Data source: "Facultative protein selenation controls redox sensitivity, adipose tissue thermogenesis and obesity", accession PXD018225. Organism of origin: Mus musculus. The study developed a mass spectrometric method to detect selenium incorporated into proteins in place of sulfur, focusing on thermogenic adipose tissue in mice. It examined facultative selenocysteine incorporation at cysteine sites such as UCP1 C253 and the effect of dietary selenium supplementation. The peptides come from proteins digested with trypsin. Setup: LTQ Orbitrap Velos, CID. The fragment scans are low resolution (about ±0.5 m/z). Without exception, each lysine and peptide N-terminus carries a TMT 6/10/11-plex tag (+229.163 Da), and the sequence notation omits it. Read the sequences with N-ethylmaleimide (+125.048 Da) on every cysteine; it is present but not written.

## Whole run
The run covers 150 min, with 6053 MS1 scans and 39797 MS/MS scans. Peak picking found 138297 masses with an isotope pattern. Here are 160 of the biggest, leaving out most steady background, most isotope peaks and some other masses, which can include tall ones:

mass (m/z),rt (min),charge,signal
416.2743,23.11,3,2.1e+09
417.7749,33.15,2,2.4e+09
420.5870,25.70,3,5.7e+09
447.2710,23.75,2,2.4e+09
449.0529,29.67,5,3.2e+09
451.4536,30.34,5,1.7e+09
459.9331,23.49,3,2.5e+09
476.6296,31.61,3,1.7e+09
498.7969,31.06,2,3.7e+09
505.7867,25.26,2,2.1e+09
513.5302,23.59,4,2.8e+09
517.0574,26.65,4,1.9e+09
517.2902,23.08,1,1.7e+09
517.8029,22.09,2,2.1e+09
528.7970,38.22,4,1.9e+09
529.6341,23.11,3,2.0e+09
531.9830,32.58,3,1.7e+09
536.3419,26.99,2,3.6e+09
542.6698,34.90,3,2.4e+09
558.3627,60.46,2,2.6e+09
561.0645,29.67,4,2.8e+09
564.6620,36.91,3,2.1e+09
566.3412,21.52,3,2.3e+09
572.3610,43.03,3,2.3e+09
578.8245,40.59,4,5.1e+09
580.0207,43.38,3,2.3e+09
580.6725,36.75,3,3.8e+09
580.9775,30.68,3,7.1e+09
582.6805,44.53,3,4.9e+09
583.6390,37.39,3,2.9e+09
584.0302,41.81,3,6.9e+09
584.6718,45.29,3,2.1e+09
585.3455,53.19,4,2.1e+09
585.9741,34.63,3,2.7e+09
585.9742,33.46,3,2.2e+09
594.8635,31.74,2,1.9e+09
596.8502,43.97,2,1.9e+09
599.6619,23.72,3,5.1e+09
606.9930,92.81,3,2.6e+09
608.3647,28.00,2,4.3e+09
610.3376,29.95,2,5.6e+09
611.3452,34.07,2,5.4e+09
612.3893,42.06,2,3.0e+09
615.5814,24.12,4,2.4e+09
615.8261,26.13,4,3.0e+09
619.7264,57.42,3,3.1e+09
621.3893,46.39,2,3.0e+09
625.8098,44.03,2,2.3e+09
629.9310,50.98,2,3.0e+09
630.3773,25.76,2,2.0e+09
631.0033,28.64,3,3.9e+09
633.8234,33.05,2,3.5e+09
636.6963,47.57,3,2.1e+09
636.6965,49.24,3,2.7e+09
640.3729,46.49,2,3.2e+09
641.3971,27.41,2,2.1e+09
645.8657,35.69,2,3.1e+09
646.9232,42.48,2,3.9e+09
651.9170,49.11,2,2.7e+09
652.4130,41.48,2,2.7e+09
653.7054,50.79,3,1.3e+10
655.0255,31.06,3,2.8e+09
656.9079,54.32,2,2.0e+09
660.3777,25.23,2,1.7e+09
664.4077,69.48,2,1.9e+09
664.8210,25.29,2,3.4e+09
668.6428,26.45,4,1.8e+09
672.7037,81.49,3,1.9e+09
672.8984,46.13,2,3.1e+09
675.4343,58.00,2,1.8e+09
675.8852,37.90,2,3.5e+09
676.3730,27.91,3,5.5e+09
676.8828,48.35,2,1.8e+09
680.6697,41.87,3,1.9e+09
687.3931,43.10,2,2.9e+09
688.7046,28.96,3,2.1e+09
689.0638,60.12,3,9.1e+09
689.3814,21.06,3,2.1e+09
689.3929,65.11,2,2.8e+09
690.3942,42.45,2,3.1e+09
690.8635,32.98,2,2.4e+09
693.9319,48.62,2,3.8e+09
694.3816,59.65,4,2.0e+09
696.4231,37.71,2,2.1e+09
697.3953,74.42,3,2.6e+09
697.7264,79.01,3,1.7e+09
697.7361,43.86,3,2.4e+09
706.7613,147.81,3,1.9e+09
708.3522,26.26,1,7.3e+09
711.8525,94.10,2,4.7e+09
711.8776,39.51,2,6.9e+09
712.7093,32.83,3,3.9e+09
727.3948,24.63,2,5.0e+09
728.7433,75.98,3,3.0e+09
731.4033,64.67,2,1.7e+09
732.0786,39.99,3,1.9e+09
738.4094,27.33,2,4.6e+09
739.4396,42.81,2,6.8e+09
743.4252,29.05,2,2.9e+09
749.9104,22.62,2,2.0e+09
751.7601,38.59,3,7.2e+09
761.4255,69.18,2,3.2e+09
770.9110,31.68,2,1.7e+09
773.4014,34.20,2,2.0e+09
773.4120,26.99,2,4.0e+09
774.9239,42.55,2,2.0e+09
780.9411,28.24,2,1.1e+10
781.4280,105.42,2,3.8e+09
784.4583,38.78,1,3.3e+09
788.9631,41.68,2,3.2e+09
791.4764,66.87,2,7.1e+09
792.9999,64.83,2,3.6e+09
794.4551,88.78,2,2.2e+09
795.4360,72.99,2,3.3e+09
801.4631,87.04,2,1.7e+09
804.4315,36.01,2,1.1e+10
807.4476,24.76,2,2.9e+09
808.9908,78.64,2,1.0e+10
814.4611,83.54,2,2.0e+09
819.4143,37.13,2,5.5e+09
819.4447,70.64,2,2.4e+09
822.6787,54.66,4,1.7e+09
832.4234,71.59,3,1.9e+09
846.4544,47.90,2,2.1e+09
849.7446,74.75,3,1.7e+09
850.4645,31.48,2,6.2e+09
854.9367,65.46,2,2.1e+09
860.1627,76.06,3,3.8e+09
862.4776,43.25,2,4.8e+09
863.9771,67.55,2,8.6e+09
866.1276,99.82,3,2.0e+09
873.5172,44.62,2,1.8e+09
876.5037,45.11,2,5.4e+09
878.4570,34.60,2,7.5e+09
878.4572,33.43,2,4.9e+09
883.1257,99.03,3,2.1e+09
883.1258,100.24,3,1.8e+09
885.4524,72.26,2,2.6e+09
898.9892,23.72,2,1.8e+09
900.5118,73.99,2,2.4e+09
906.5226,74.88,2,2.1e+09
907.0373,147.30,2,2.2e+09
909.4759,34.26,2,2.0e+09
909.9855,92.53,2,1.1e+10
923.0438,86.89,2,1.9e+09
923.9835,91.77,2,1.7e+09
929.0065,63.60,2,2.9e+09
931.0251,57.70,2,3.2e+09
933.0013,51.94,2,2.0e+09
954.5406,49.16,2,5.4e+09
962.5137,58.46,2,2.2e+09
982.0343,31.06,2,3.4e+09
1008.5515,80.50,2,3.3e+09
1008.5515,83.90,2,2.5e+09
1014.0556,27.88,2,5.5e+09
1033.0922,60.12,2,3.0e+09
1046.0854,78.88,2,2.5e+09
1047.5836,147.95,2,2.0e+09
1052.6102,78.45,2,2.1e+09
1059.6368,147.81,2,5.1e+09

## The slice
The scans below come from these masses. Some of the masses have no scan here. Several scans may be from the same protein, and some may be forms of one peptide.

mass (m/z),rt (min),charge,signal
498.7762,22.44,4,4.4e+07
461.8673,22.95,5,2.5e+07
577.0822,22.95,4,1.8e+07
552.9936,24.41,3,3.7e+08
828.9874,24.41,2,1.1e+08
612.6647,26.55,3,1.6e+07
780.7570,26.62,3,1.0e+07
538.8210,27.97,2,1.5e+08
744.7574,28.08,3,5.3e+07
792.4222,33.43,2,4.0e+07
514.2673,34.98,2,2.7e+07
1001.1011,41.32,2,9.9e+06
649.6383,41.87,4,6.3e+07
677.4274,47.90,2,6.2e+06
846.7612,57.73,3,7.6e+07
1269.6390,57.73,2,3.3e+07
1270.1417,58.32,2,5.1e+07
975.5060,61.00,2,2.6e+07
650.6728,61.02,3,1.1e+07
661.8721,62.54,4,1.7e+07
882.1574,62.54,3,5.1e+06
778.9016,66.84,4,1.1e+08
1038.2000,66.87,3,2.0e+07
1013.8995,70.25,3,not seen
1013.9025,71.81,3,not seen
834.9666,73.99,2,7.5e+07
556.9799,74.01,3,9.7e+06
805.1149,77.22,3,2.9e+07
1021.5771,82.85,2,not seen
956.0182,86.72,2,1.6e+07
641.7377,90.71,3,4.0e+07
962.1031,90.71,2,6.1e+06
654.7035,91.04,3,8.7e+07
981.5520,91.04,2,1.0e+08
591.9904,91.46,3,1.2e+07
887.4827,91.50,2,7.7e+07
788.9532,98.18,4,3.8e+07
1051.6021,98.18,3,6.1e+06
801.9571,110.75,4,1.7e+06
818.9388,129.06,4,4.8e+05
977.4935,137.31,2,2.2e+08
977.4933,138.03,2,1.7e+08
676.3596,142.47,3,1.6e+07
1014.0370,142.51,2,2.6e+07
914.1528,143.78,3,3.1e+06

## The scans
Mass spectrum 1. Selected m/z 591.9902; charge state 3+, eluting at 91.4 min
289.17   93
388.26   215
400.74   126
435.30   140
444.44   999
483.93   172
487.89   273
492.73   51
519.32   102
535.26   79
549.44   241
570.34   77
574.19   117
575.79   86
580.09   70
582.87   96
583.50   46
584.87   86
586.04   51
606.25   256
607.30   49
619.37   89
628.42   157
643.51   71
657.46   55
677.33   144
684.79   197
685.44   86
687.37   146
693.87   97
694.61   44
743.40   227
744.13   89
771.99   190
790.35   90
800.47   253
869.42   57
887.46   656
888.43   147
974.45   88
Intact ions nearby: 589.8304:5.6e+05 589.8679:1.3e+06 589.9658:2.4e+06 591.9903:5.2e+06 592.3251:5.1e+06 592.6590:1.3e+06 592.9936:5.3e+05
Possible sequences:
#1 SSPWLSPLASMVGGR (secure)
Interpreted peaks:
* 289.17 = y3
* 388.26 = y4
* 444.44 = y9 2+
* 483.93 = b7-H2O 2+
* 487.89 = y10 2+
* 492.73 = b7 2+
* 519.32 = y5
* 535.26 = y11-H2O 2+
* 549.44 = b8 2+
* 575.79 = b9-H2O 2+
* 584.87 = b9 2+
* 606.25 = y6
* 607.30 = y6 iso1
* 619.37 = b10-H2O 2+
* 628.42 = b10 2+ or y12-H2O 2+
* 677.33 = y7
* 687.37 = b4
* 693.87 = b11 2+
* 743.40 = b12 2+
* 771.99 = b13 2+
* 790.35 = y8
* 800.47 = b5
* 887.46 = y9 or b6
* 974.45 = y10

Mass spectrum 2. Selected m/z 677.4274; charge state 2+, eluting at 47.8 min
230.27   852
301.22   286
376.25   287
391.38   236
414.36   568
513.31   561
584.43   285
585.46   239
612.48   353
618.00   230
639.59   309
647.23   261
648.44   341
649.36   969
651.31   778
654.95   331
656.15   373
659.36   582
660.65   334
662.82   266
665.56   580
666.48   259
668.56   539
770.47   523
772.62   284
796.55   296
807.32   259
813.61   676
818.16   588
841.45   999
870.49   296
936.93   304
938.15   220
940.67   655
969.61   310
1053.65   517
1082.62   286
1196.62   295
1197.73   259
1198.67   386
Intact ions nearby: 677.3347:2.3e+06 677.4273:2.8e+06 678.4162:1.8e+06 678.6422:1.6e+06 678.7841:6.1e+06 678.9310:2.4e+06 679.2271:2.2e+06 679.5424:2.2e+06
Possible sequences:
#1 ALVAGASAVLPR (secure)
Interpreted peaks:
* 301.22 = b1
* 414.36 = b2
* 513.31 = b3
* 584.43 = b4
* 668.56 = prec-H2O 2+
* 770.47 = y8
* 841.45 = y9
* 870.49 = b8
* 940.67 = y10
* 969.61 = b9
* 1053.65 = y11
* 1082.62 = b10

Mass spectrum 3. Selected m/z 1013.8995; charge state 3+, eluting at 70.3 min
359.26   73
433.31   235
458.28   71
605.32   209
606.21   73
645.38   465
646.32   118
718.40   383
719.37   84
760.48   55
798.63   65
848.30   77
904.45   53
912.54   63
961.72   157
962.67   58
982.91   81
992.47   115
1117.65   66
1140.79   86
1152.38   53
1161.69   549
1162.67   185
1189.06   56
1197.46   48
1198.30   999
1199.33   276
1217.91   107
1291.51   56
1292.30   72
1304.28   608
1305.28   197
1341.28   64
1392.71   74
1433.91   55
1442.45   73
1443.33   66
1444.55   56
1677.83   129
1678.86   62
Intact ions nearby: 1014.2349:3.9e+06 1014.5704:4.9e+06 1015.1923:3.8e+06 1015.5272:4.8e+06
Possible sequences:
#1 EVFLPSTPGLGMHVEVKDPDGK (secure)
Interpreted peaks:
* 433.31 = y2
* 458.28 = b2
* 605.32 = b3
* 606.21 = b3 iso1
* 645.38 = y4
* 646.32 = y4 iso1
* 718.40 = b4
* 719.37 = b4 iso1
* 760.48 = y5
* 798.63 = b13 2+
* 912.54 = b15 2+
* 961.72 = y14-H2O 2+ or b16 2+
* 1117.65 = y6
* 1140.79 = b17 2+
* 1161.69 = y18 2+
* 1189.06 = b18-H2O 2+
* 1198.30 = b18 2+
* 1217.91 = y19 2+
* 1304.28 = b20 2+
* 1341.28 = y21 2+

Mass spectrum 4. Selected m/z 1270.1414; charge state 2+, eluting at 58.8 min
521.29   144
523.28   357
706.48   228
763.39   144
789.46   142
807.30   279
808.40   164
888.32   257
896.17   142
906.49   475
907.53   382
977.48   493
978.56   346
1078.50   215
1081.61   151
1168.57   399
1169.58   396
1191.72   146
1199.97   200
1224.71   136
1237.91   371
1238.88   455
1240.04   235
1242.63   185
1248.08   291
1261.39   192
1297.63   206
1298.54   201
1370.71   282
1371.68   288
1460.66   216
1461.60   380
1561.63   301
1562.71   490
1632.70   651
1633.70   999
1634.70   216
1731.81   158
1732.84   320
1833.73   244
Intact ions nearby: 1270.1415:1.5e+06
Possible sequences:
#1 QYGQTVATYESCSTAAFK as its M+1 isotope (secure)
Interpreted peaks:
* 521.29 = b2
* 523.28 = y2
* 706.48 = b4
* 789.46 = b5-H2O
* 807.30 = b5
* 808.40 = b5 iso1
* 888.32 = b6-H2O
* 906.49 = b6
* 977.48 = b7
* 978.56 = b7 iso1
* 1078.50 = b8
* 1081.61 = y7
* 1168.57 = y8
* 1297.63 = y9
* 1298.54 = y9 iso1
* 1370.71 = b10
* 1371.68 = b10 iso1
* 1460.66 = y10
* 1561.63 = y11
* 1632.70 = y12
* 1731.81 = y13

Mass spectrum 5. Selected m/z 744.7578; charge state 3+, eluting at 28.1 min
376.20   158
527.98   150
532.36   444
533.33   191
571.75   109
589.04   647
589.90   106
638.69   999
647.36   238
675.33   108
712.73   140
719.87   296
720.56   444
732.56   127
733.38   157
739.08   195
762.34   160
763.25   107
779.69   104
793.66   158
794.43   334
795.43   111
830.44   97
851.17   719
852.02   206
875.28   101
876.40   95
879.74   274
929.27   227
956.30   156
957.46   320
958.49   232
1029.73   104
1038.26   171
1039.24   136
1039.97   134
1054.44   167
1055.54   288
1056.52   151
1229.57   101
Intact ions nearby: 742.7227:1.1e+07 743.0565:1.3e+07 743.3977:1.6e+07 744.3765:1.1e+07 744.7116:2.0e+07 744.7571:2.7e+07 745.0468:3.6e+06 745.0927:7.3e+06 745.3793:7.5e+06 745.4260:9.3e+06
Possible sequences:
#1 KASNTSEVYFDGVK (secure)
Interpreted peaks:
* 376.20 = y1
* 532.36 = y3
* 533.33 = y3 iso1
* 589.04 = b7 2+
* 638.69 = b8 2+
* 647.36 = y4
* 719.87 = b9 2+
* 739.08 = prec-H2O 3+
* 793.66 = b10 2+
* 794.43 = y5
* 795.43 = y5 iso1
* 851.17 = b11 2+
* 879.74 = b12 2+
* 929.27 = b13 2+
* 957.46 = y6
* 958.49 = y6 iso1

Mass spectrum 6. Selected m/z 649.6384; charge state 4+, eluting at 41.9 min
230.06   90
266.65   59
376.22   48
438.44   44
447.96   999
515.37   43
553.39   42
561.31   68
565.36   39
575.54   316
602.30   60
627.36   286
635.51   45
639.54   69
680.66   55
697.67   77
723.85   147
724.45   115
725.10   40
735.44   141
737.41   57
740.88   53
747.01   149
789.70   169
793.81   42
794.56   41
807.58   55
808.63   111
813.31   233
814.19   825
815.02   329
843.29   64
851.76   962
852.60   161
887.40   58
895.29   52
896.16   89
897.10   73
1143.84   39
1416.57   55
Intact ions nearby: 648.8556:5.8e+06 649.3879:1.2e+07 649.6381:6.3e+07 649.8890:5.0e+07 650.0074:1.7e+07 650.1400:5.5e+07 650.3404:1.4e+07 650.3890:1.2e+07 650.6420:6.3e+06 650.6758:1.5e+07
Possible sequences:
#1 YLSAQKPLLNDSQFRK (secure)
Interpreted peaks:
* 266.65 = y2 2+
* 376.22 = y1
* 447.96 = y5 2+
* 515.37 = y2-NH3
* 565.36 = a3
* 575.54 = b6 2+
* 602.30 = y11 3+
* 680.66 = b8 2+
* 697.67 = y14 3+
* 723.85 = y10 2+
* 735.44 = y15 3+
* 740.88 = b15 3+
* 807.58 = y4
* 851.76 = b11 2+
* 895.29 = b12 2+

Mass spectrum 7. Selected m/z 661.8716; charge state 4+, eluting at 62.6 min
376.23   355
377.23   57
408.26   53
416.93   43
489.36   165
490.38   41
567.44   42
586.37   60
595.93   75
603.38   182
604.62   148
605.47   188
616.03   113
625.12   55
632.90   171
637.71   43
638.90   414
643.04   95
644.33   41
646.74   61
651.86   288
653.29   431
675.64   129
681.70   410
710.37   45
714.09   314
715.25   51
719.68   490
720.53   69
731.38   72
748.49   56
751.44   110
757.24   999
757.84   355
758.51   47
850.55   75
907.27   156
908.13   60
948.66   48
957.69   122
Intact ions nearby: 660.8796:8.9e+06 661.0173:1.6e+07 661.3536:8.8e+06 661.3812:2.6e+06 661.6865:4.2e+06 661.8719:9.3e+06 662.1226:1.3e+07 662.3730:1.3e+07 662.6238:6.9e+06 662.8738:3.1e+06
Possible sequences:
#1 KDIHFMPCSGLTGANLK (probable)
#2 KDIHFMPCSGLTGANIK (outside chance)
Interpreted peaks, taking the likeliest candidate:
* 376.23 = y1
* 377.23 = y1 iso1
* 416.93 = y6 2+
* 489.36 = y2
* 490.38 = y2 iso1
* 586.37 = y3-NH3
* 603.38 = y3
* 616.03 = b6 2+
* 638.90 = b12 3+
* 681.70 = b14 3+
* 719.68 = b15 3+
* 731.38 = y5
* 757.24 = b16 3+
* 850.55 = b10 2+
* 907.27 = b11 2+
* 957.69 = b12 2+

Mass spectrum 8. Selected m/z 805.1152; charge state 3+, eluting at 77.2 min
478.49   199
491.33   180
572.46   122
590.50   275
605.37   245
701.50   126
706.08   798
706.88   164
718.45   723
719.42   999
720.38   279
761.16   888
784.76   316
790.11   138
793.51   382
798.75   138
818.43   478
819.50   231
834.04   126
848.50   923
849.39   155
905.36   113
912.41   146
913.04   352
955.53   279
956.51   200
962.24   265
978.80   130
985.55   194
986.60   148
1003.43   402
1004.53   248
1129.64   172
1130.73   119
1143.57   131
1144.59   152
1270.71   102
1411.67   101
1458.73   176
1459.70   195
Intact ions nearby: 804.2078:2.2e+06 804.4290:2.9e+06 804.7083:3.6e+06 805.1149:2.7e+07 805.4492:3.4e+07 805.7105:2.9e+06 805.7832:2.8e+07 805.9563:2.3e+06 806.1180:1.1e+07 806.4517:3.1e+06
Relative to scan 3, this peptide measures about 626.35 Da lighter. Recurring here: scan 3's b3, b4, b13 2+ and b15 2+. Shifted by that mass: that scan's y6 to 491.33 (y2 here).
Possible sequences:
#1 EVFLPSTPGLGMHVEVKD (secure)
Interpreted peaks:
* 478.49 = y6 2+
* 491.33 = y2
* 572.46 = y8 2+ or y3-H2O
* 590.50 = y3
* 605.37 = b3
* 706.08 = y11 2+
* 718.45 = b4
* 719.42 = y4
* 720.38 = y4 iso1
* 761.16 = b17 3+
* 798.75 = b13 2+
* 818.43 = y5
* 819.50 = y5 iso1
* 905.36 = y15 2+
* 912.41 = b15 2+
* 955.53 = y6
* 956.51 = y6 iso1
* 962.24 = b16 2+
* 978.80 = y16 2+
* 985.55 = b7-H2O
* 986.60 = b7-H2O iso1
* 1003.43 = b7
* 1004.53 = b7 iso1
* 1143.57 = y8
* 1270.71 = b10
* 1458.73 = b12
* 1459.70 = b12 iso1

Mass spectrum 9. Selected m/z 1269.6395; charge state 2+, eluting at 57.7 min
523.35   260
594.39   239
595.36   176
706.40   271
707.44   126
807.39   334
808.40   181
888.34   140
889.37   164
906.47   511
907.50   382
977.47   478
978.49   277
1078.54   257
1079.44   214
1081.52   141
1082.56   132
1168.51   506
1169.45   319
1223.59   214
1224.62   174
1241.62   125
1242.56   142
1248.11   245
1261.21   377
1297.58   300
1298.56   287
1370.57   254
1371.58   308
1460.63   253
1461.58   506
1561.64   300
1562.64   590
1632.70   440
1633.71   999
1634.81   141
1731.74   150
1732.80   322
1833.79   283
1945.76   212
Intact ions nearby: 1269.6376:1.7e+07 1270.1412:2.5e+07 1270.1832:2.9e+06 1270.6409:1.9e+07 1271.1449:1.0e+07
Possible sequences:
#1 QYGQTVATYESCSTAAFK (secure)
Interpreted peaks:
* 523.35 = y2
* 594.39 = y3
* 706.40 = b4
* 707.44 = b4 iso1
* 807.39 = b5
* 808.40 = b5 iso1
* 888.34 = b6-H2O
* 889.37 = b6-NH3
* 906.47 = b6
* 907.50 = b6 iso1
* 977.47 = b7
* 978.49 = b7 iso1
* 1078.54 = b8
* 1079.44 = b8 iso1
* 1081.52 = y7
* 1168.51 = y8
* 1169.45 = y8 iso1
* 1223.59 = b9-H2O
* 1224.62 = b9-H2O iso1
* 1241.62 = b9
* 1297.58 = y9
* 1298.56 = y9 iso1
* 1370.57 = b10
* 1460.63 = y10
* 1561.64 = y11
* 1632.70 = y12
* 1731.74 = y13

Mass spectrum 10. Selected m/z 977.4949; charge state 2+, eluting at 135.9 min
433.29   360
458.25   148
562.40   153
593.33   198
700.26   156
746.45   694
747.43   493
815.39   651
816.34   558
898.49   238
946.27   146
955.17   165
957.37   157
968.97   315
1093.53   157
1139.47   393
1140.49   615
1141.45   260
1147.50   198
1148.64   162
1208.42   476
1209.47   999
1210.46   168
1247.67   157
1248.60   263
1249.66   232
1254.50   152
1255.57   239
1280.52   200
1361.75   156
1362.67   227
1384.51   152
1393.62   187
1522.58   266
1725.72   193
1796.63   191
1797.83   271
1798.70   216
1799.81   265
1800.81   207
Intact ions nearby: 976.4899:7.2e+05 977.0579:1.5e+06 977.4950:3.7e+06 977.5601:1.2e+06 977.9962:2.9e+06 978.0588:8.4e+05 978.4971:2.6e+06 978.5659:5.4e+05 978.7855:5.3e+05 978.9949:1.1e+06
Possible sequences:
#1 CLEDMFDALEGK (secure)
Interpreted peaks:
* 433.29 = y2
* 458.25 = b1
* 562.40 = y3
* 700.26 = b3
* 746.45 = y5
* 815.39 = b4
* 946.27 = b5
* 1093.53 = b6
* 1139.47 = y8
* 1208.42 = b7
* 1254.50 = y9

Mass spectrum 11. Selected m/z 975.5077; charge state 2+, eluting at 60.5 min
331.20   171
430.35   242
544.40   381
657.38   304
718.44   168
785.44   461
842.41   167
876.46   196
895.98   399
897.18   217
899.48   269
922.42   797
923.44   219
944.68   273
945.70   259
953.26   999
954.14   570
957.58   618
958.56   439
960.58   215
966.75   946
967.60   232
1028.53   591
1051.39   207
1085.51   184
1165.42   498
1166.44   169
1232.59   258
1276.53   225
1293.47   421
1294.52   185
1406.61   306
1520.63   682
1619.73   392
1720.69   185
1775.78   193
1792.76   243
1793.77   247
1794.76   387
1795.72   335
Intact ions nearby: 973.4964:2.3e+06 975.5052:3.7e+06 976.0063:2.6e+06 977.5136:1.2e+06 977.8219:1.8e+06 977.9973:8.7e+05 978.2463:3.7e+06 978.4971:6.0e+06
Possible sequences:
#1 TVNLQNEGFTCTIR (secure)
Interpreted peaks:
* 331.20 = b1
* 430.35 = b2
* 544.40 = b3
* 657.38 = b4
* 718.44 = y5
* 785.44 = b5
* 899.48 = b6
* 922.42 = y7
* 923.44 = y7 iso1
* 966.75 = prec-H2O 2+
* 1028.53 = b7
* 1051.39 = y8
* 1085.51 = b8
* 1165.42 = y9
* 1166.44 = y9 iso1
* 1232.59 = b9
* 1276.53 = y10-NH3
* 1293.47 = y10
* 1294.52 = y10 iso1
* 1406.61 = y11
* 1520.63 = y12
* 1619.73 = y13
* 1775.78 = b13

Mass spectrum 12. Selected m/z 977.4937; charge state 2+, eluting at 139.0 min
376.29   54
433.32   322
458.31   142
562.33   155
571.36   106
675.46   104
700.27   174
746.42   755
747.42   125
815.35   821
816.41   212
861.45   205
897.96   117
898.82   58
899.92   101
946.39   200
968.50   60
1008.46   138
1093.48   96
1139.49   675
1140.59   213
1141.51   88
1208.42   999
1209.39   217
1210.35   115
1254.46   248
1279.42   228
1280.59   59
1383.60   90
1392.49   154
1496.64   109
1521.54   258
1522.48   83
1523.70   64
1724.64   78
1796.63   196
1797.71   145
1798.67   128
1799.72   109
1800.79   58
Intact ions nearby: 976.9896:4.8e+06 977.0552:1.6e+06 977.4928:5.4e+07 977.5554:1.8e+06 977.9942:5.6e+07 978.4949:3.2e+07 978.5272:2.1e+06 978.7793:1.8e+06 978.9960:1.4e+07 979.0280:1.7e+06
The same precursor as scan 10, but 3 min later. Recurring here: scan 10's b5, b6, b7, y2, y3, y5, y8 and y9.
Possible sequences:
#1 CLEDMFDALEGK (secure)
Interpreted peaks:
* 376.29 = y1
* 433.32 = y2
* 458.31 = b1
* 562.33 = y3
* 571.36 = b2
* 675.46 = y4
* 700.27 = b3
* 746.42 = y5
* 747.42 = y5 iso1
* 815.35 = b4
* 816.41 = b4 iso1
* 861.45 = y6
* 946.39 = b5
* 968.50 = prec-H2O 2+
* 1008.46 = y7
* 1093.48 = b6
* 1139.49 = y8
* 1140.59 = y8 iso1
* 1208.42 = b7
* 1209.39 = b7 iso1
* 1254.46 = y9
* 1279.42 = b8
* 1280.59 = b8 iso1
* 1383.60 = y10
* 1392.49 = b9
* 1496.64 = y11
* 1521.54 = b10
* 1522.48 = b10 iso1

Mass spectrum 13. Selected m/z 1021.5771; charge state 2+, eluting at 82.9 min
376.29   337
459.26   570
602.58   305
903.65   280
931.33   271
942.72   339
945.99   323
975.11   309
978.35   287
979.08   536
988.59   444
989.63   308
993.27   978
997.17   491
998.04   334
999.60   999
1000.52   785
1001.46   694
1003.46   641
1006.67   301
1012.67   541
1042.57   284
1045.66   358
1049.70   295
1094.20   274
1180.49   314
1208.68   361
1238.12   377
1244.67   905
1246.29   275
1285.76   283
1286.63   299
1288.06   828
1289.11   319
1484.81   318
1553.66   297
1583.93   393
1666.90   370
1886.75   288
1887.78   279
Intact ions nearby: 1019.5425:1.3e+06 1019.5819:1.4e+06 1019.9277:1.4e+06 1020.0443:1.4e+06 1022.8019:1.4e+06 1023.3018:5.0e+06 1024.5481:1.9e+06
Possible sequences: no reliable match

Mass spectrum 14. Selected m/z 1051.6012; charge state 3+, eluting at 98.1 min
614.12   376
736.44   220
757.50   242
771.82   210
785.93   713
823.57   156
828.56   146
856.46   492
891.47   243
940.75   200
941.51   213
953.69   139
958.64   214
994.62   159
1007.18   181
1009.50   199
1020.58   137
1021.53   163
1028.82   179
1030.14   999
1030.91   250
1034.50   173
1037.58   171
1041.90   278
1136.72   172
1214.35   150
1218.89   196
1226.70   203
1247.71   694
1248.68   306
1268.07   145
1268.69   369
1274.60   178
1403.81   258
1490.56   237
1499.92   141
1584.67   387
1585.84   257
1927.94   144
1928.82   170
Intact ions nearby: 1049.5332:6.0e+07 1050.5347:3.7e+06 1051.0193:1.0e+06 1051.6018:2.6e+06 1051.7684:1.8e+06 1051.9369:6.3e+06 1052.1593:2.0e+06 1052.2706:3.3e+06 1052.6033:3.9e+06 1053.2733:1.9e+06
Possible sequences:
#1 QLNVNAKPFVPNVHAAEFVPSFLR (probable)
Interpreted peaks:
* 614.12 = b7 2+
* 736.44 = b9 2+
* 785.93 = y19 3+ or b10 2+
* 891.47 = b12 2+
* 940.75 = b13 2+
* 994.62 = y8
* 1009.50 = b14 2+
* 1136.72 = y10
* 1226.70 = b7
* 1268.07 = b19 2+

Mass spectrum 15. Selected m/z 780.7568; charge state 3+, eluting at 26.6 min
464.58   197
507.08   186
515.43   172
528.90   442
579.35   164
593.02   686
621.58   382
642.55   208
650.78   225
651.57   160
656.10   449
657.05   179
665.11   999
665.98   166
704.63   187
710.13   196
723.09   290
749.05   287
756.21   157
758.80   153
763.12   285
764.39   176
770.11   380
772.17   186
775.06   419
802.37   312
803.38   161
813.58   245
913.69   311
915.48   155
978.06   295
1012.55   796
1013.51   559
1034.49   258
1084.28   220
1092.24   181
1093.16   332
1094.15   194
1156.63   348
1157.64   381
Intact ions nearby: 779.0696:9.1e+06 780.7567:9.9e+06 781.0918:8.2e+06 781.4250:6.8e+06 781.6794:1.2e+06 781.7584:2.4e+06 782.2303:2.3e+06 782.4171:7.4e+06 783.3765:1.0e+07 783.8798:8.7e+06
Possible sequences:
#1 ARVEQNEQGSPLSAEQLVR (secure)
Interpreted peaks:
* 464.58 = b6 2+
* 507.08 = y9 2+
* 515.43 = y4
* 528.90 = b7 2+
* 593.02 = b8 2+
* 621.58 = b9 2+
* 665.11 = b10 2+
* 764.39 = y14 2+
* 770.11 = b12 2+
* 775.06 = prec-H2O 3+
* 802.37 = y7
* 803.38 = y7 iso1
* 813.58 = b13 2+ or b5
* 913.69 = b15 2+
* 915.48 = y8
* 1012.55 = y9
* 1013.51 = y9 iso1
* 1034.49 = b17 2+
* 1156.63 = y11

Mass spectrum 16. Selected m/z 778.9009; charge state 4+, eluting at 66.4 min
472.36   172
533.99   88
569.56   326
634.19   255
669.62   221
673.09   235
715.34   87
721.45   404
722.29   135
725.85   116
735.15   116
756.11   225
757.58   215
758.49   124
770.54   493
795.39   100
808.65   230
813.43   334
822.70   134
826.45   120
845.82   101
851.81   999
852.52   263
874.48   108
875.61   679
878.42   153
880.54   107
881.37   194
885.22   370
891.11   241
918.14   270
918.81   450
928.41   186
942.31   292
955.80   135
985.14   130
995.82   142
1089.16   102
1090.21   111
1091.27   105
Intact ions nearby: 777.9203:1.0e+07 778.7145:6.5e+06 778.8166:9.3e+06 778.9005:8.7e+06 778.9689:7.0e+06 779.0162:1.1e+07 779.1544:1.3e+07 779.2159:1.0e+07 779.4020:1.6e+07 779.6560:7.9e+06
Possible sequences:
#1 SAVSGPAEYLQHSIVPTMHYQDSLPR (probable)
Interpreted peaks:
* 472.36 = y4
* 673.09 = y11 2+
* 715.34 = y6
* 822.70 = y14 2+
* 826.45 = b14-H2O 2+
* 878.42 = y7
* 881.37 = b22 3+
* 885.22 = b15 2+
* 891.11 = y15 2+
* 928.41 = b8

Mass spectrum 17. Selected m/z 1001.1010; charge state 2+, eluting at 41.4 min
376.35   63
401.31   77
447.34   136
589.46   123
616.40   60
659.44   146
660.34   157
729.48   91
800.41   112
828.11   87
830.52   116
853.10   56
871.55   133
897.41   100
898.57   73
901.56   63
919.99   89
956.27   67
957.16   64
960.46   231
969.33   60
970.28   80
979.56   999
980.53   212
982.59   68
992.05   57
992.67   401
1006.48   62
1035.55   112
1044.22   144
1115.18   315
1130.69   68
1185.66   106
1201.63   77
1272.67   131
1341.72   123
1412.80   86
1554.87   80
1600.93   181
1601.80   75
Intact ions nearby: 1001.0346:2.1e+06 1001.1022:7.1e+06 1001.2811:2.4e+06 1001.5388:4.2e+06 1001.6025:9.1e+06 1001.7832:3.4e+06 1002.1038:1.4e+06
Possible sequences: none found

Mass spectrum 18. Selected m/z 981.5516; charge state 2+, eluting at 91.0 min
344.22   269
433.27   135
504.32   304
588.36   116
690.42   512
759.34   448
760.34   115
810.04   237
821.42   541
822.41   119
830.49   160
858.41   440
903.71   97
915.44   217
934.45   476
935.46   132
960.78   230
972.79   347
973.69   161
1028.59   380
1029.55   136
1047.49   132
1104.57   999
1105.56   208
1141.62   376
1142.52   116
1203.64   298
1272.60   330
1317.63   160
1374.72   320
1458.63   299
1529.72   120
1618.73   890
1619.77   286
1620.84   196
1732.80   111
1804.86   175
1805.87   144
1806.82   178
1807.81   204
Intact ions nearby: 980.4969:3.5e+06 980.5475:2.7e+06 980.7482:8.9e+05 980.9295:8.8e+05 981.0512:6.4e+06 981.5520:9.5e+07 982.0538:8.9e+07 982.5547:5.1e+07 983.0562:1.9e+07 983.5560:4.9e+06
Possible sequences:
#1 NPFGNVGLLMGEAGK (secure)
Interpreted peaks:
* 344.22 = b1
* 433.27 = y2
* 504.32 = y3
* 588.36 = b3
* 690.42 = y5
* 759.34 = b5
* 760.34 = b5 iso1
* 810.04 = y14 2+
* 821.42 = y6
* 822.41 = y6 iso1
* 830.49 = a6
* 858.41 = b6
* 915.44 = b7
* 934.45 = y7
* 935.46 = y7 iso1
* 972.79 = prec-H2O 2+
* 1028.59 = b8
* 1047.49 = y8
* 1104.57 = y9
* 1105.56 = y9 iso1
* 1141.62 = b9
* 1142.52 = b9 iso1
* 1203.64 = y10
* 1272.60 = b10
* 1317.63 = y11
* 1374.72 = y12
* 1458.63 = b12
* 1529.72 = b13
* 1618.73 = y14
* 1619.77 = y14 iso1

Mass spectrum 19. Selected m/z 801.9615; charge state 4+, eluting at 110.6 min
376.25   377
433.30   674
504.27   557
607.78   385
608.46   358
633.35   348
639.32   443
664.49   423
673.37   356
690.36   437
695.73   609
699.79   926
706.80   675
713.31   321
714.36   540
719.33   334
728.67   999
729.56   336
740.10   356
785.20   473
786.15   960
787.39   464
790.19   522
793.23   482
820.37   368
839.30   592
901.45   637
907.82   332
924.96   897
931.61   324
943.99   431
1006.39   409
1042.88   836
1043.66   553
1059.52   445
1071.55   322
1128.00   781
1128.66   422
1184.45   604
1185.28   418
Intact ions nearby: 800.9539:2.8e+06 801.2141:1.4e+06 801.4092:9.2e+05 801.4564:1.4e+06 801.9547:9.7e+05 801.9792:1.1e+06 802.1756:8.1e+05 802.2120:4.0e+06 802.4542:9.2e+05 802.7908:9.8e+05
Possible sequences:
#1 ELTGLGNALKNPFGNVGLLM(+15.99)GEAGK as its M+1 isotope (probable)
#2 ELTGLGNALKN(+0.98)PFGNVGLLM(+15.99)GEAGK (outside chance)
Interpreted peaks, taking the likeliest candidate:
* 376.25 = y1
* 433.30 = y2
* 504.27 = y3
* 633.35 = y4
* 690.36 = y5
* 695.73 = y12 2+
* 728.67 = b10 2+
* 907.82 = b13 2+
* 1042.88 = b16 2+
* 1071.55 = b17 2+
* 1128.00 = b18 2+
* 1184.45 = b19 2+

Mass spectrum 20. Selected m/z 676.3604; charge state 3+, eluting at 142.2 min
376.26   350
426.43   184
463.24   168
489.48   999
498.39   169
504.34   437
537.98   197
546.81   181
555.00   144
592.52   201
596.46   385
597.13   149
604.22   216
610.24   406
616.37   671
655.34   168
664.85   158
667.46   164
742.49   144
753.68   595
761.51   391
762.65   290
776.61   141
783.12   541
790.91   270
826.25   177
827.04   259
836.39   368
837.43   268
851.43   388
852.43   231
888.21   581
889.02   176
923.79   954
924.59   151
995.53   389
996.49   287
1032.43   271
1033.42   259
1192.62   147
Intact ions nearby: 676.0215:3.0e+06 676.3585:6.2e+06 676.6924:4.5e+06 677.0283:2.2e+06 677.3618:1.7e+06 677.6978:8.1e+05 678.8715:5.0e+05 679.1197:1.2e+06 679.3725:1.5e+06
Possible sequences:
#1 YILSDSSPVPEFPLAY (probable)
Interpreted peaks:
* 463.24 = y4
* 498.39 = b7 2+
* 537.98 = b8-H2O 2+
* 546.81 = b8 2+
* 596.46 = b9 2+
* 610.24 = y5
* 783.12 = b12 2+
* 836.39 = y7
* 888.21 = b14 2+
* 923.79 = b15 2+
* 995.53 = b7
* 996.49 = b7 iso1
* 1032.43 = y9

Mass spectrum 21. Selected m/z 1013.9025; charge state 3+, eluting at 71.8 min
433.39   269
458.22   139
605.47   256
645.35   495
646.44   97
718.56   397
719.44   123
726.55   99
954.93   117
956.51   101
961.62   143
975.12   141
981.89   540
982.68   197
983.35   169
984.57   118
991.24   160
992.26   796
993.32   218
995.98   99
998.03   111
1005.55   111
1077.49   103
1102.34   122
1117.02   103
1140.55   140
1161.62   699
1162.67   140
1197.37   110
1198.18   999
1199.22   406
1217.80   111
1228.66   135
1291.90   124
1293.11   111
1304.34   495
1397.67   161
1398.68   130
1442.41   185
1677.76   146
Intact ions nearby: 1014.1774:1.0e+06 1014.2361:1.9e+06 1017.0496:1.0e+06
The same precursor as scan 3, but 2 min later. Recurring here: scan 3's b3, b4, b17 2+, b18 2+, b20 2+, y2, y4 and y18 2+.
Possible sequences:
#1 EVFLPSTPGLGMHVEVKDPDGK (probable)
Interpreted peaks:
* 433.39 = y2
* 458.22 = b2
* 605.47 = b3
* 645.35 = y4
* 646.44 = y4 iso1
* 718.56 = b4
* 719.44 = b4 iso1
* 1140.55 = b17 2+
* 1161.62 = y18 2+
* 1198.18 = b18 2+
* 1291.90 = y20 2+
* 1304.34 = b20 2+

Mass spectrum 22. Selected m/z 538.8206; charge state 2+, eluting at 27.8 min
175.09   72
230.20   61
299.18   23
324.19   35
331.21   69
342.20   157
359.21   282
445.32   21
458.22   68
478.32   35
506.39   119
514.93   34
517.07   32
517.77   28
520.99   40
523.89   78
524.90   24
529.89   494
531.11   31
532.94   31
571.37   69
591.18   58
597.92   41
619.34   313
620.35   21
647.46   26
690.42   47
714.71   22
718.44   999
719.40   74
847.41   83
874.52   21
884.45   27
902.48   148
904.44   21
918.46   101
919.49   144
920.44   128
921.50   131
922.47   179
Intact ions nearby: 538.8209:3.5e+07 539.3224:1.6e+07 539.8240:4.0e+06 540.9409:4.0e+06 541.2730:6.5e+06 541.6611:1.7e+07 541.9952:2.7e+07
Possible sequences:
#1 EFLVPSR (secure)
Interpreted peaks:
* 175.09 = y1
* 331.21 = a1
* 342.20 = y3-NH3
* 359.21 = y3 or b1
* 458.22 = y4
* 478.32 = a2
* 506.39 = b2
* 529.89 = prec-H2O 2+
* 571.37 = y5
* 619.34 = b3
* 620.35 = b3 iso1
* 690.42 = a4
* 718.44 = y6
* 719.40 = y6 iso1
* 874.52 = a6
* 884.45 = b6-H2O
* 902.48 = b6

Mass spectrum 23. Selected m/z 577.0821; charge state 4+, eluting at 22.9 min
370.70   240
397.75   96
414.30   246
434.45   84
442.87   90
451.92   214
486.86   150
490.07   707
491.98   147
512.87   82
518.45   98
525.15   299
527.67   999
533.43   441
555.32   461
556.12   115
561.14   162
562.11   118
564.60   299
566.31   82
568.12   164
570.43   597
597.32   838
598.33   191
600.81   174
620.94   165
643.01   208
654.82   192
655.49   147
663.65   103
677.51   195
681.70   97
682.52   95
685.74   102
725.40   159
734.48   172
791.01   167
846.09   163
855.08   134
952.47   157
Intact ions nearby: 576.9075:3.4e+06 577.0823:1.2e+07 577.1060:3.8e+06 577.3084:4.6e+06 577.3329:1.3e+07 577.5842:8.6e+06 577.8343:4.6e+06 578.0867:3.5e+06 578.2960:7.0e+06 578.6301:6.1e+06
Possible sequences:
#1 GKLTNHMINLQPSHTR (probable)
Interpreted peaks:
* 486.86 = b5 2+
* 490.07 = b9 3+
* 527.67 = b10 3+
* 533.43 = y9 2+
* 555.32 = b6 2+
* 570.43 = b11 3+
* 597.32 = y5
* 598.33 = y5 iso1
* 620.94 = b7 2+
* 677.51 = b8 2+ or b14 3+
* 725.40 = y6
* 734.48 = b9 2+
* 791.01 = b10 2+
* 855.08 = b11 2+
* 952.47 = y8

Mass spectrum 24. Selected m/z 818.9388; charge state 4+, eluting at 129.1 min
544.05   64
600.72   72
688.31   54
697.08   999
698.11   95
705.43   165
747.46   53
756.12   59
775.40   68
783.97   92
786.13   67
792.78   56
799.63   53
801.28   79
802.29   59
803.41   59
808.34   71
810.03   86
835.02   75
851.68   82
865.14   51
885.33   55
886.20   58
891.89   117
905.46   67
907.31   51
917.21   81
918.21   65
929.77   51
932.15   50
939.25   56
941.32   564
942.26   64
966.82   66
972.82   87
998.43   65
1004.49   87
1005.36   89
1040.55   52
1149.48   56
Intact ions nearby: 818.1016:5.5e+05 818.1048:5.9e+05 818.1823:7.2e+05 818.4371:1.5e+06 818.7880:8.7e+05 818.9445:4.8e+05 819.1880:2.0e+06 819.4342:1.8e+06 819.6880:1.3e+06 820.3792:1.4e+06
Possible sequences:
#1 TLDGELDLLEQDPLVPPPPSQTPLSTDR (probable)
Interpreted peaks:
* 688.31 = y6
* 697.08 = y13 2+
* 851.68 = y16 2+
* 891.89 = b14 2+
* 917.21 = y8
* 941.32 = b15 2+
* 972.82 = y18 2+
* 1004.49 = y9

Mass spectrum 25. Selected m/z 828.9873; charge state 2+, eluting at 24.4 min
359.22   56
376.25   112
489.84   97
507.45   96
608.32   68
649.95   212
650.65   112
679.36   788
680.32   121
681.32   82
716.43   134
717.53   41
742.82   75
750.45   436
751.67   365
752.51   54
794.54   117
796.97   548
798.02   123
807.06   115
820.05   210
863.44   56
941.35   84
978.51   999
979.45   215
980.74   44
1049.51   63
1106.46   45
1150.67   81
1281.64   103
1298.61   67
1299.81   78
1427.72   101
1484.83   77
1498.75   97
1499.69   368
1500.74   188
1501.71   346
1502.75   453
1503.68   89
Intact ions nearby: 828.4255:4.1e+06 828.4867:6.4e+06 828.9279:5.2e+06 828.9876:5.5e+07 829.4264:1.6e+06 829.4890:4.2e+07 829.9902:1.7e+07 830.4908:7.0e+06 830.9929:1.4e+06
Possible sequences:
#1 EKFDATMK (secure)
Interpreted peaks:
* 376.25 = y1
* 489.84 = b4 2+
* 507.45 = y2
* 608.32 = y3
* 649.95 = y7 2+
* 679.36 = y4
* 680.32 = y4 iso1
* 716.43 = b2
* 717.53 = b2 iso1
* 794.54 = y5
* 820.05 = prec-H2O 2+
* 863.44 = b3
* 941.35 = y6
* 978.51 = b4
* 979.45 = b4 iso1
* 1049.51 = b5
* 1150.67 = b6
* 1281.64 = b7
* 1298.61 = y7

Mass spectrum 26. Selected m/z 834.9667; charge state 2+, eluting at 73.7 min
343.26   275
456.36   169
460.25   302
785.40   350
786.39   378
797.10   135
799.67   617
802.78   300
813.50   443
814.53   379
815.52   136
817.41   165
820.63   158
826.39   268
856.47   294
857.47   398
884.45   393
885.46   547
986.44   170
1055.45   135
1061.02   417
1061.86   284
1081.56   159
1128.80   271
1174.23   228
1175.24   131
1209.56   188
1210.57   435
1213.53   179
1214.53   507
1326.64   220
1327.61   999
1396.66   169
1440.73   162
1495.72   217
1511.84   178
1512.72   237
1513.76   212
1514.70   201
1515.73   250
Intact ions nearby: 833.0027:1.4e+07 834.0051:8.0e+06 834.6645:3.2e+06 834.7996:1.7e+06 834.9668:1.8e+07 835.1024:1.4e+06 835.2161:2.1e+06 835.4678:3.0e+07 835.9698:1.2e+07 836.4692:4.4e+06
Possible sequences:
#1 ILCEAPVESVVR (probable)
Interpreted peaks:
* 343.26 = b1
* 456.36 = b2
* 460.25 = y4
* 785.40 = y7
* 813.50 = b4
* 856.47 = y8
* 884.45 = b5
* 1209.56 = b8
* 1213.53 = y10
* 1326.64 = y11

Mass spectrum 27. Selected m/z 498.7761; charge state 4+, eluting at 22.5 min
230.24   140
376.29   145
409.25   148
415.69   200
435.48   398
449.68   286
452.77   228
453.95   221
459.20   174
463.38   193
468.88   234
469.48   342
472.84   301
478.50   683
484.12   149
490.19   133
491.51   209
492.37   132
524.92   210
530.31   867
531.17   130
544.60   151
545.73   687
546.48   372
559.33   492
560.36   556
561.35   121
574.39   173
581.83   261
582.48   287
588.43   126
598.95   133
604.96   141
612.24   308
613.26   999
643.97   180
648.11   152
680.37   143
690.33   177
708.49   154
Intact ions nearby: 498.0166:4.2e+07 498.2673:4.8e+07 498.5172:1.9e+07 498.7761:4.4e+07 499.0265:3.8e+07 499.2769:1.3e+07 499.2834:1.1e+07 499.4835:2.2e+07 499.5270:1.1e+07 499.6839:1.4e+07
Possible sequences:
#1 RCSEAFVREPSK (secure)
Interpreted peaks:
* 376.29 = y1
* 415.69 = b4 2+
* 435.48 = b8 3+
* 463.38 = y2
* 472.84 = y6 2+
* 478.50 = b9 3+
* 524.92 = b6 2+
* 560.36 = y3
* 561.35 = y3 iso1
* 574.39 = b7 2+
* 581.83 = y8 2+

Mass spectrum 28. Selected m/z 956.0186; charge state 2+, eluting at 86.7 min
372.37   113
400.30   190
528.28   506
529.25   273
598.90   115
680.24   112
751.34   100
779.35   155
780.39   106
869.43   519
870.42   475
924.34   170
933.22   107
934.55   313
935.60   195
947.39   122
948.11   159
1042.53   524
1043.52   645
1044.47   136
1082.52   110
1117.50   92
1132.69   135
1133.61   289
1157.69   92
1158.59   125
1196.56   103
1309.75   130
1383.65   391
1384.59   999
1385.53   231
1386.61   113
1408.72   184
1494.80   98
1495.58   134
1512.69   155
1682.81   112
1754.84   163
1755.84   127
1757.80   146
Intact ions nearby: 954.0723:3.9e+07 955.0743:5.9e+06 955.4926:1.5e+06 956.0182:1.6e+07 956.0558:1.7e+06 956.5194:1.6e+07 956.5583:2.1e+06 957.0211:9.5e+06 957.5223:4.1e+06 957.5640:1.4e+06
Possible sequences:
#1 GLQPEDVNLLVTCR (probable)
Interpreted peaks:
* 372.37 = a2
* 400.30 = b2
* 528.28 = b3
* 869.43 = b6
* 1042.53 = y8
* 1082.52 = b8
* 1157.69 = y9
* 1383.65 = y11

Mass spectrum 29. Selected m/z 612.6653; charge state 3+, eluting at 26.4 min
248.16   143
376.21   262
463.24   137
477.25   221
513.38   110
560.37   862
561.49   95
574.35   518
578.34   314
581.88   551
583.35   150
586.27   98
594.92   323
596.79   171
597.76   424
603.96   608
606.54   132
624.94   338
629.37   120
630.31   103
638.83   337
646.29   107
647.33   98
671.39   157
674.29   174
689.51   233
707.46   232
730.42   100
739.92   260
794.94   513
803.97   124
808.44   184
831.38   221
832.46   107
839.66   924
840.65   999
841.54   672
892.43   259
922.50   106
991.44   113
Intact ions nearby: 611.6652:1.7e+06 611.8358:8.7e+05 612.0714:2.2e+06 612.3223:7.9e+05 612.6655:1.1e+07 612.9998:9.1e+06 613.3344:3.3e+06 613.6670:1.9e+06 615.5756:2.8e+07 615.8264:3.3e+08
Compared with scan 27, this peptide measures about 156.10 Da lighter. Recurring here: scan 27's y1, y2, y3 and y8 2+.
Possible sequences:
#1 CSEAFVREPSK (secure)
Interpreted peaks:
* 376.21 = y1
* 463.24 = y2
* 560.37 = y3
* 561.49 = y3 iso1
* 574.35 = b7 2+
* 581.88 = y8 2+
* 638.83 = b8 2+
* 646.29 = a3 or y9 2+
* 671.39 = y4-H2O
* 674.29 = b3
* 689.51 = y4
* 892.43 = b5
* 991.44 = b6

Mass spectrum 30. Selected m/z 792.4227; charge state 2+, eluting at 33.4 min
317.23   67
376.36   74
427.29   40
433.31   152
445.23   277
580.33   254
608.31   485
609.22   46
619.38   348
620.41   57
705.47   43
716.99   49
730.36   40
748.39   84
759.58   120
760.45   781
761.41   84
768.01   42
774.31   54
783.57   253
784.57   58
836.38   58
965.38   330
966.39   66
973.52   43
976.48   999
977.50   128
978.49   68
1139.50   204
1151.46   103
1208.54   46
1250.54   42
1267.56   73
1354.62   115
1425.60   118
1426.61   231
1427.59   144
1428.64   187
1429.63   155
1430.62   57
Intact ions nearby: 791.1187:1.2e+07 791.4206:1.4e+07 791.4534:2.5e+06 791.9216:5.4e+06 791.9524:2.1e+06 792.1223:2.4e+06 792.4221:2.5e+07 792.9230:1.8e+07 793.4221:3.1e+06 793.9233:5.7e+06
Possible sequences:
#1 SQYPMEWGK (secure)
Interpreted peaks:
* 317.23 = b1
* 376.36 = y1
* 427.29 = b2-H2O
* 433.31 = y2
* 445.23 = b2
* 580.33 = a3
* 608.31 = b3
* 609.22 = b3 iso1
* 619.38 = y3
* 620.41 = y3 iso1
* 705.47 = b4
* 730.36 = y4-H2O
* 748.39 = y4
* 783.57 = prec-H2O 2+
* 836.38 = b5
* 965.38 = b6
* 966.39 = b6 iso1
* 976.48 = y6
* 977.50 = y6 iso1
* 1139.50 = y7
* 1151.46 = b7
* 1208.54 = b8
* 1250.54 = y8-NH3
* 1267.56 = y8

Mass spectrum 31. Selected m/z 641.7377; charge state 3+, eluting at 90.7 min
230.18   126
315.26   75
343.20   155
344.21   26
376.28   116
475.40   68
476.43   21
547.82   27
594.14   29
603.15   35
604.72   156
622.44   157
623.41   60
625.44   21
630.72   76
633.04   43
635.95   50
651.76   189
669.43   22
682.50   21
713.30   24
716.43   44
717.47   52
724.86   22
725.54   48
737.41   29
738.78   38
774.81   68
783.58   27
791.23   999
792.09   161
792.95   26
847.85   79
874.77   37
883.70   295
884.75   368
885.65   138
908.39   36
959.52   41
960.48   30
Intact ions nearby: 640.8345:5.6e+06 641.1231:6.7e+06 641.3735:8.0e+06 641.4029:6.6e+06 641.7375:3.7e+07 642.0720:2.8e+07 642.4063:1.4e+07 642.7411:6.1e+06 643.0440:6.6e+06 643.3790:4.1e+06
Possible sequences:
#1 LPFEIKDFVK (probable)
Interpreted peaks:
* 315.26 = a1
* 343.20 = b1
* 376.28 = y1
* 475.40 = y2
* 476.43 = y2 iso1
* 547.82 = y5 2+
* 594.14 = b6 2+
* 604.72 = y6 2+
* 622.44 = y3
* 623.41 = y3 iso1
* 651.76 = b7 2+
* 716.43 = b4
* 724.86 = b8 2+
* 737.41 = y4
* 791.23 = y9 2+

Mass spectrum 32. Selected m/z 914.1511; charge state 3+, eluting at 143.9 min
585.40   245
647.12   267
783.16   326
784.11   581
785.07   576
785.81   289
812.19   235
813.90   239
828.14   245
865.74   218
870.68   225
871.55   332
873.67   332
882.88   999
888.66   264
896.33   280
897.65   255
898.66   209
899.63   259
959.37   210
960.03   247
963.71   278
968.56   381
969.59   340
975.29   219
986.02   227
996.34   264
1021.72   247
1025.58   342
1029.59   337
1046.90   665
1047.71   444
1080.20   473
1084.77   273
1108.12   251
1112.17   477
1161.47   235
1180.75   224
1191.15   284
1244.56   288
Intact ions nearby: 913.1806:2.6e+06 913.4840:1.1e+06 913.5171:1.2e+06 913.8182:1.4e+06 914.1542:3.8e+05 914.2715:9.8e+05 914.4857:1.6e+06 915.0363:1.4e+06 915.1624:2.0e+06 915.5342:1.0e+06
Possible sequences: unidentified

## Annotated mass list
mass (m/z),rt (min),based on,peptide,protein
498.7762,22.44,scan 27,RCSEAFVREPSK,Cpt2
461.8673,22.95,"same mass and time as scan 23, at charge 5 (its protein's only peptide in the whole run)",GKLTNHMINLQPSHTR,Mtnd4 (rests on one peptide)
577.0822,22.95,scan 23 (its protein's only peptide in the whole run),GKLTNHMINLQPSHTR,Mtnd4 (rests on one peptide)
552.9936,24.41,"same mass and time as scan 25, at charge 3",EKFDATMK,Cpt2
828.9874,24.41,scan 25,EKFDATMK,Cpt2
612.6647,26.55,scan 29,CSEAFVREPSK,Cpt2
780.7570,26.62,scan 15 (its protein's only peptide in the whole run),ARVEQNEQGSPLSAEQLVR,Ung (rests on one peptide)
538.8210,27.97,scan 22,EFLVPSR,Dars2
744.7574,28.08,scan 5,KASNTSEVYFDGVK,Acadvl
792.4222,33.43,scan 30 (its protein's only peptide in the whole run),SQYPMEWGK,Sgms1 (rests on one peptide)
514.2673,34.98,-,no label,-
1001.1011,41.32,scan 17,no label,-
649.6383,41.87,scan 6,YLSAQKPLLNDSQFRK,Cpt2
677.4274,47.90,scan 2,ALVAGASAVLPR,Pigo
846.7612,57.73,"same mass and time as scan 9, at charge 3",QYGQTVATYESCSTAAFK,Cpt2
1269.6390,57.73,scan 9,QYGQTVATYESCSTAAFK,Cpt2
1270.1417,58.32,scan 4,QYGQTVATYESCSTAAFK as its M+1 isotope,Cpt2
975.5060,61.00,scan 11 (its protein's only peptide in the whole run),TVNLQNEGFTCTIR,Tenm4 (rests on one peptide)
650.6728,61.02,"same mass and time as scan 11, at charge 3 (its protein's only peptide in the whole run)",TVNLQNEGFTCTIR,Tenm4 (rests on one peptide)
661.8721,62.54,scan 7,KDIHFMPCSGLTGANLK,Gspt1 (or a close relative)
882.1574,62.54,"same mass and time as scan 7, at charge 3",KDIHFMPCSGLTGANLK,Gspt1 (or a close relative)
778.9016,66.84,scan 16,SAVSGPAEYLQHSIVPTMHYQDSLPR,Cpt2
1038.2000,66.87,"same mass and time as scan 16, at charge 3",SAVSGPAEYLQHSIVPTMHYQDSLPR,Cpt2
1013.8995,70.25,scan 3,EVFLPSTPGLGMHVEVKDPDGK,Tmed4
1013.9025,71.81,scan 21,EVFLPSTPGLGMHVEVKDPDGK,Tmed4
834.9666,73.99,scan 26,ILCEAPVESVVR,Dars2
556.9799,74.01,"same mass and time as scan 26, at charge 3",ILCEAPVESVVR,Dars2
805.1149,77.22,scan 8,EVFLPSTPGLGMHVEVKD,Tmed4
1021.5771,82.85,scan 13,no label,-
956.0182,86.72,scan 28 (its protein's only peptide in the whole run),GLQPEDVNLLVTCR,Slc5a3 (rests on one peptide)
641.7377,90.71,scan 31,LPFEIKDFVK,Dars2
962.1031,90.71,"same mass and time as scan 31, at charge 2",LPFEIKDFVK,Dars2
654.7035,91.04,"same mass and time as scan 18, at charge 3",NPFGNVGLLMGEAGK,Acadvl
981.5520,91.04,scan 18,NPFGNVGLLMGEAGK,Acadvl
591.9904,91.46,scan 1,SSPWLSPLASMVGGR,Pigo
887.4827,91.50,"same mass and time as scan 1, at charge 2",SSPWLSPLASMVGGR,Pigo
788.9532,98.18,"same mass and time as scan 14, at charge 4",QLNVNAKPFVPNVHAAEFVPSFLR,Gspt1
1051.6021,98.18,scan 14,QLNVNAKPFVPNVHAAEFVPSFLR,Gspt1
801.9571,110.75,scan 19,ELTGLGNALKNPFGNVGLLM(+15.99)GEAGK as its M+1 isotope,Acadvl
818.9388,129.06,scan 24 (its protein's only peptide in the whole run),TLDGELDLLEQDPLVPPPPSQTPLSTDR,Strip2 (rests on one peptide)
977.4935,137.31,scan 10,CLEDMFDALEGK,Cpt2
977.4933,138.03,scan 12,CLEDMFDALEGK,Cpt2
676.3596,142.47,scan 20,YILSDSSPVPEFPLAY,Cpt2
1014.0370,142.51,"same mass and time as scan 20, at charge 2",YILSDSSPVPEFPLAY,Cpt2
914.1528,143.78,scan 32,no label,-

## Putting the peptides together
- Scans 1 and 2: 2 peptides of GPI ethanolamine phosphate transferase 3, catalytic subunit (Pigo, Q9JJI6). These scans cover residues 651-665 and 735-746 of its 1093 residues.
- Scans 3, 8 and 21: 2 peptides of Transmembrane emp24 domain-containing protein 4 (Tmed4, Q8R1V4). These scans cover residues 66-87 of its 227 residues.
- Scans 4, 6, 9, 10, 12, 16, 20, 25, 27 and 29: 8 peptides of Carnitine O-palmitoyltransferase 2, mitochondrial (Cpt2, P52825). These scans cover residues 26-51, 64-79, 275-290, 432-439, 478-495, 511-522 and 643-654 of its 658 residues.
- Scans 5, 18 and 19: 3 peptides of Very long-chain specific acyl-CoA dehydrogenase, mitochondrial (Acadvl, P50544). These scans cover residues 304-317 and 484-508 of its 656 residues.
- Scans 7 and 14: 2 peptides of Eukaryotic peptide chain release factor GTP-binding subunit ERF3A (Gspt1, Q8R050). These scans cover residues 68-91 and 391-407 of its 636 residues. 1 of the peptides could also come from a close relative.
- Scans 22, 26 and 31: 3 peptides of Aspartate--tRNA ligase, mitochondrial (Dars2, Q8BIP0). These scans cover residues 105-116, 154-163 and 224-230 of its 653 residues.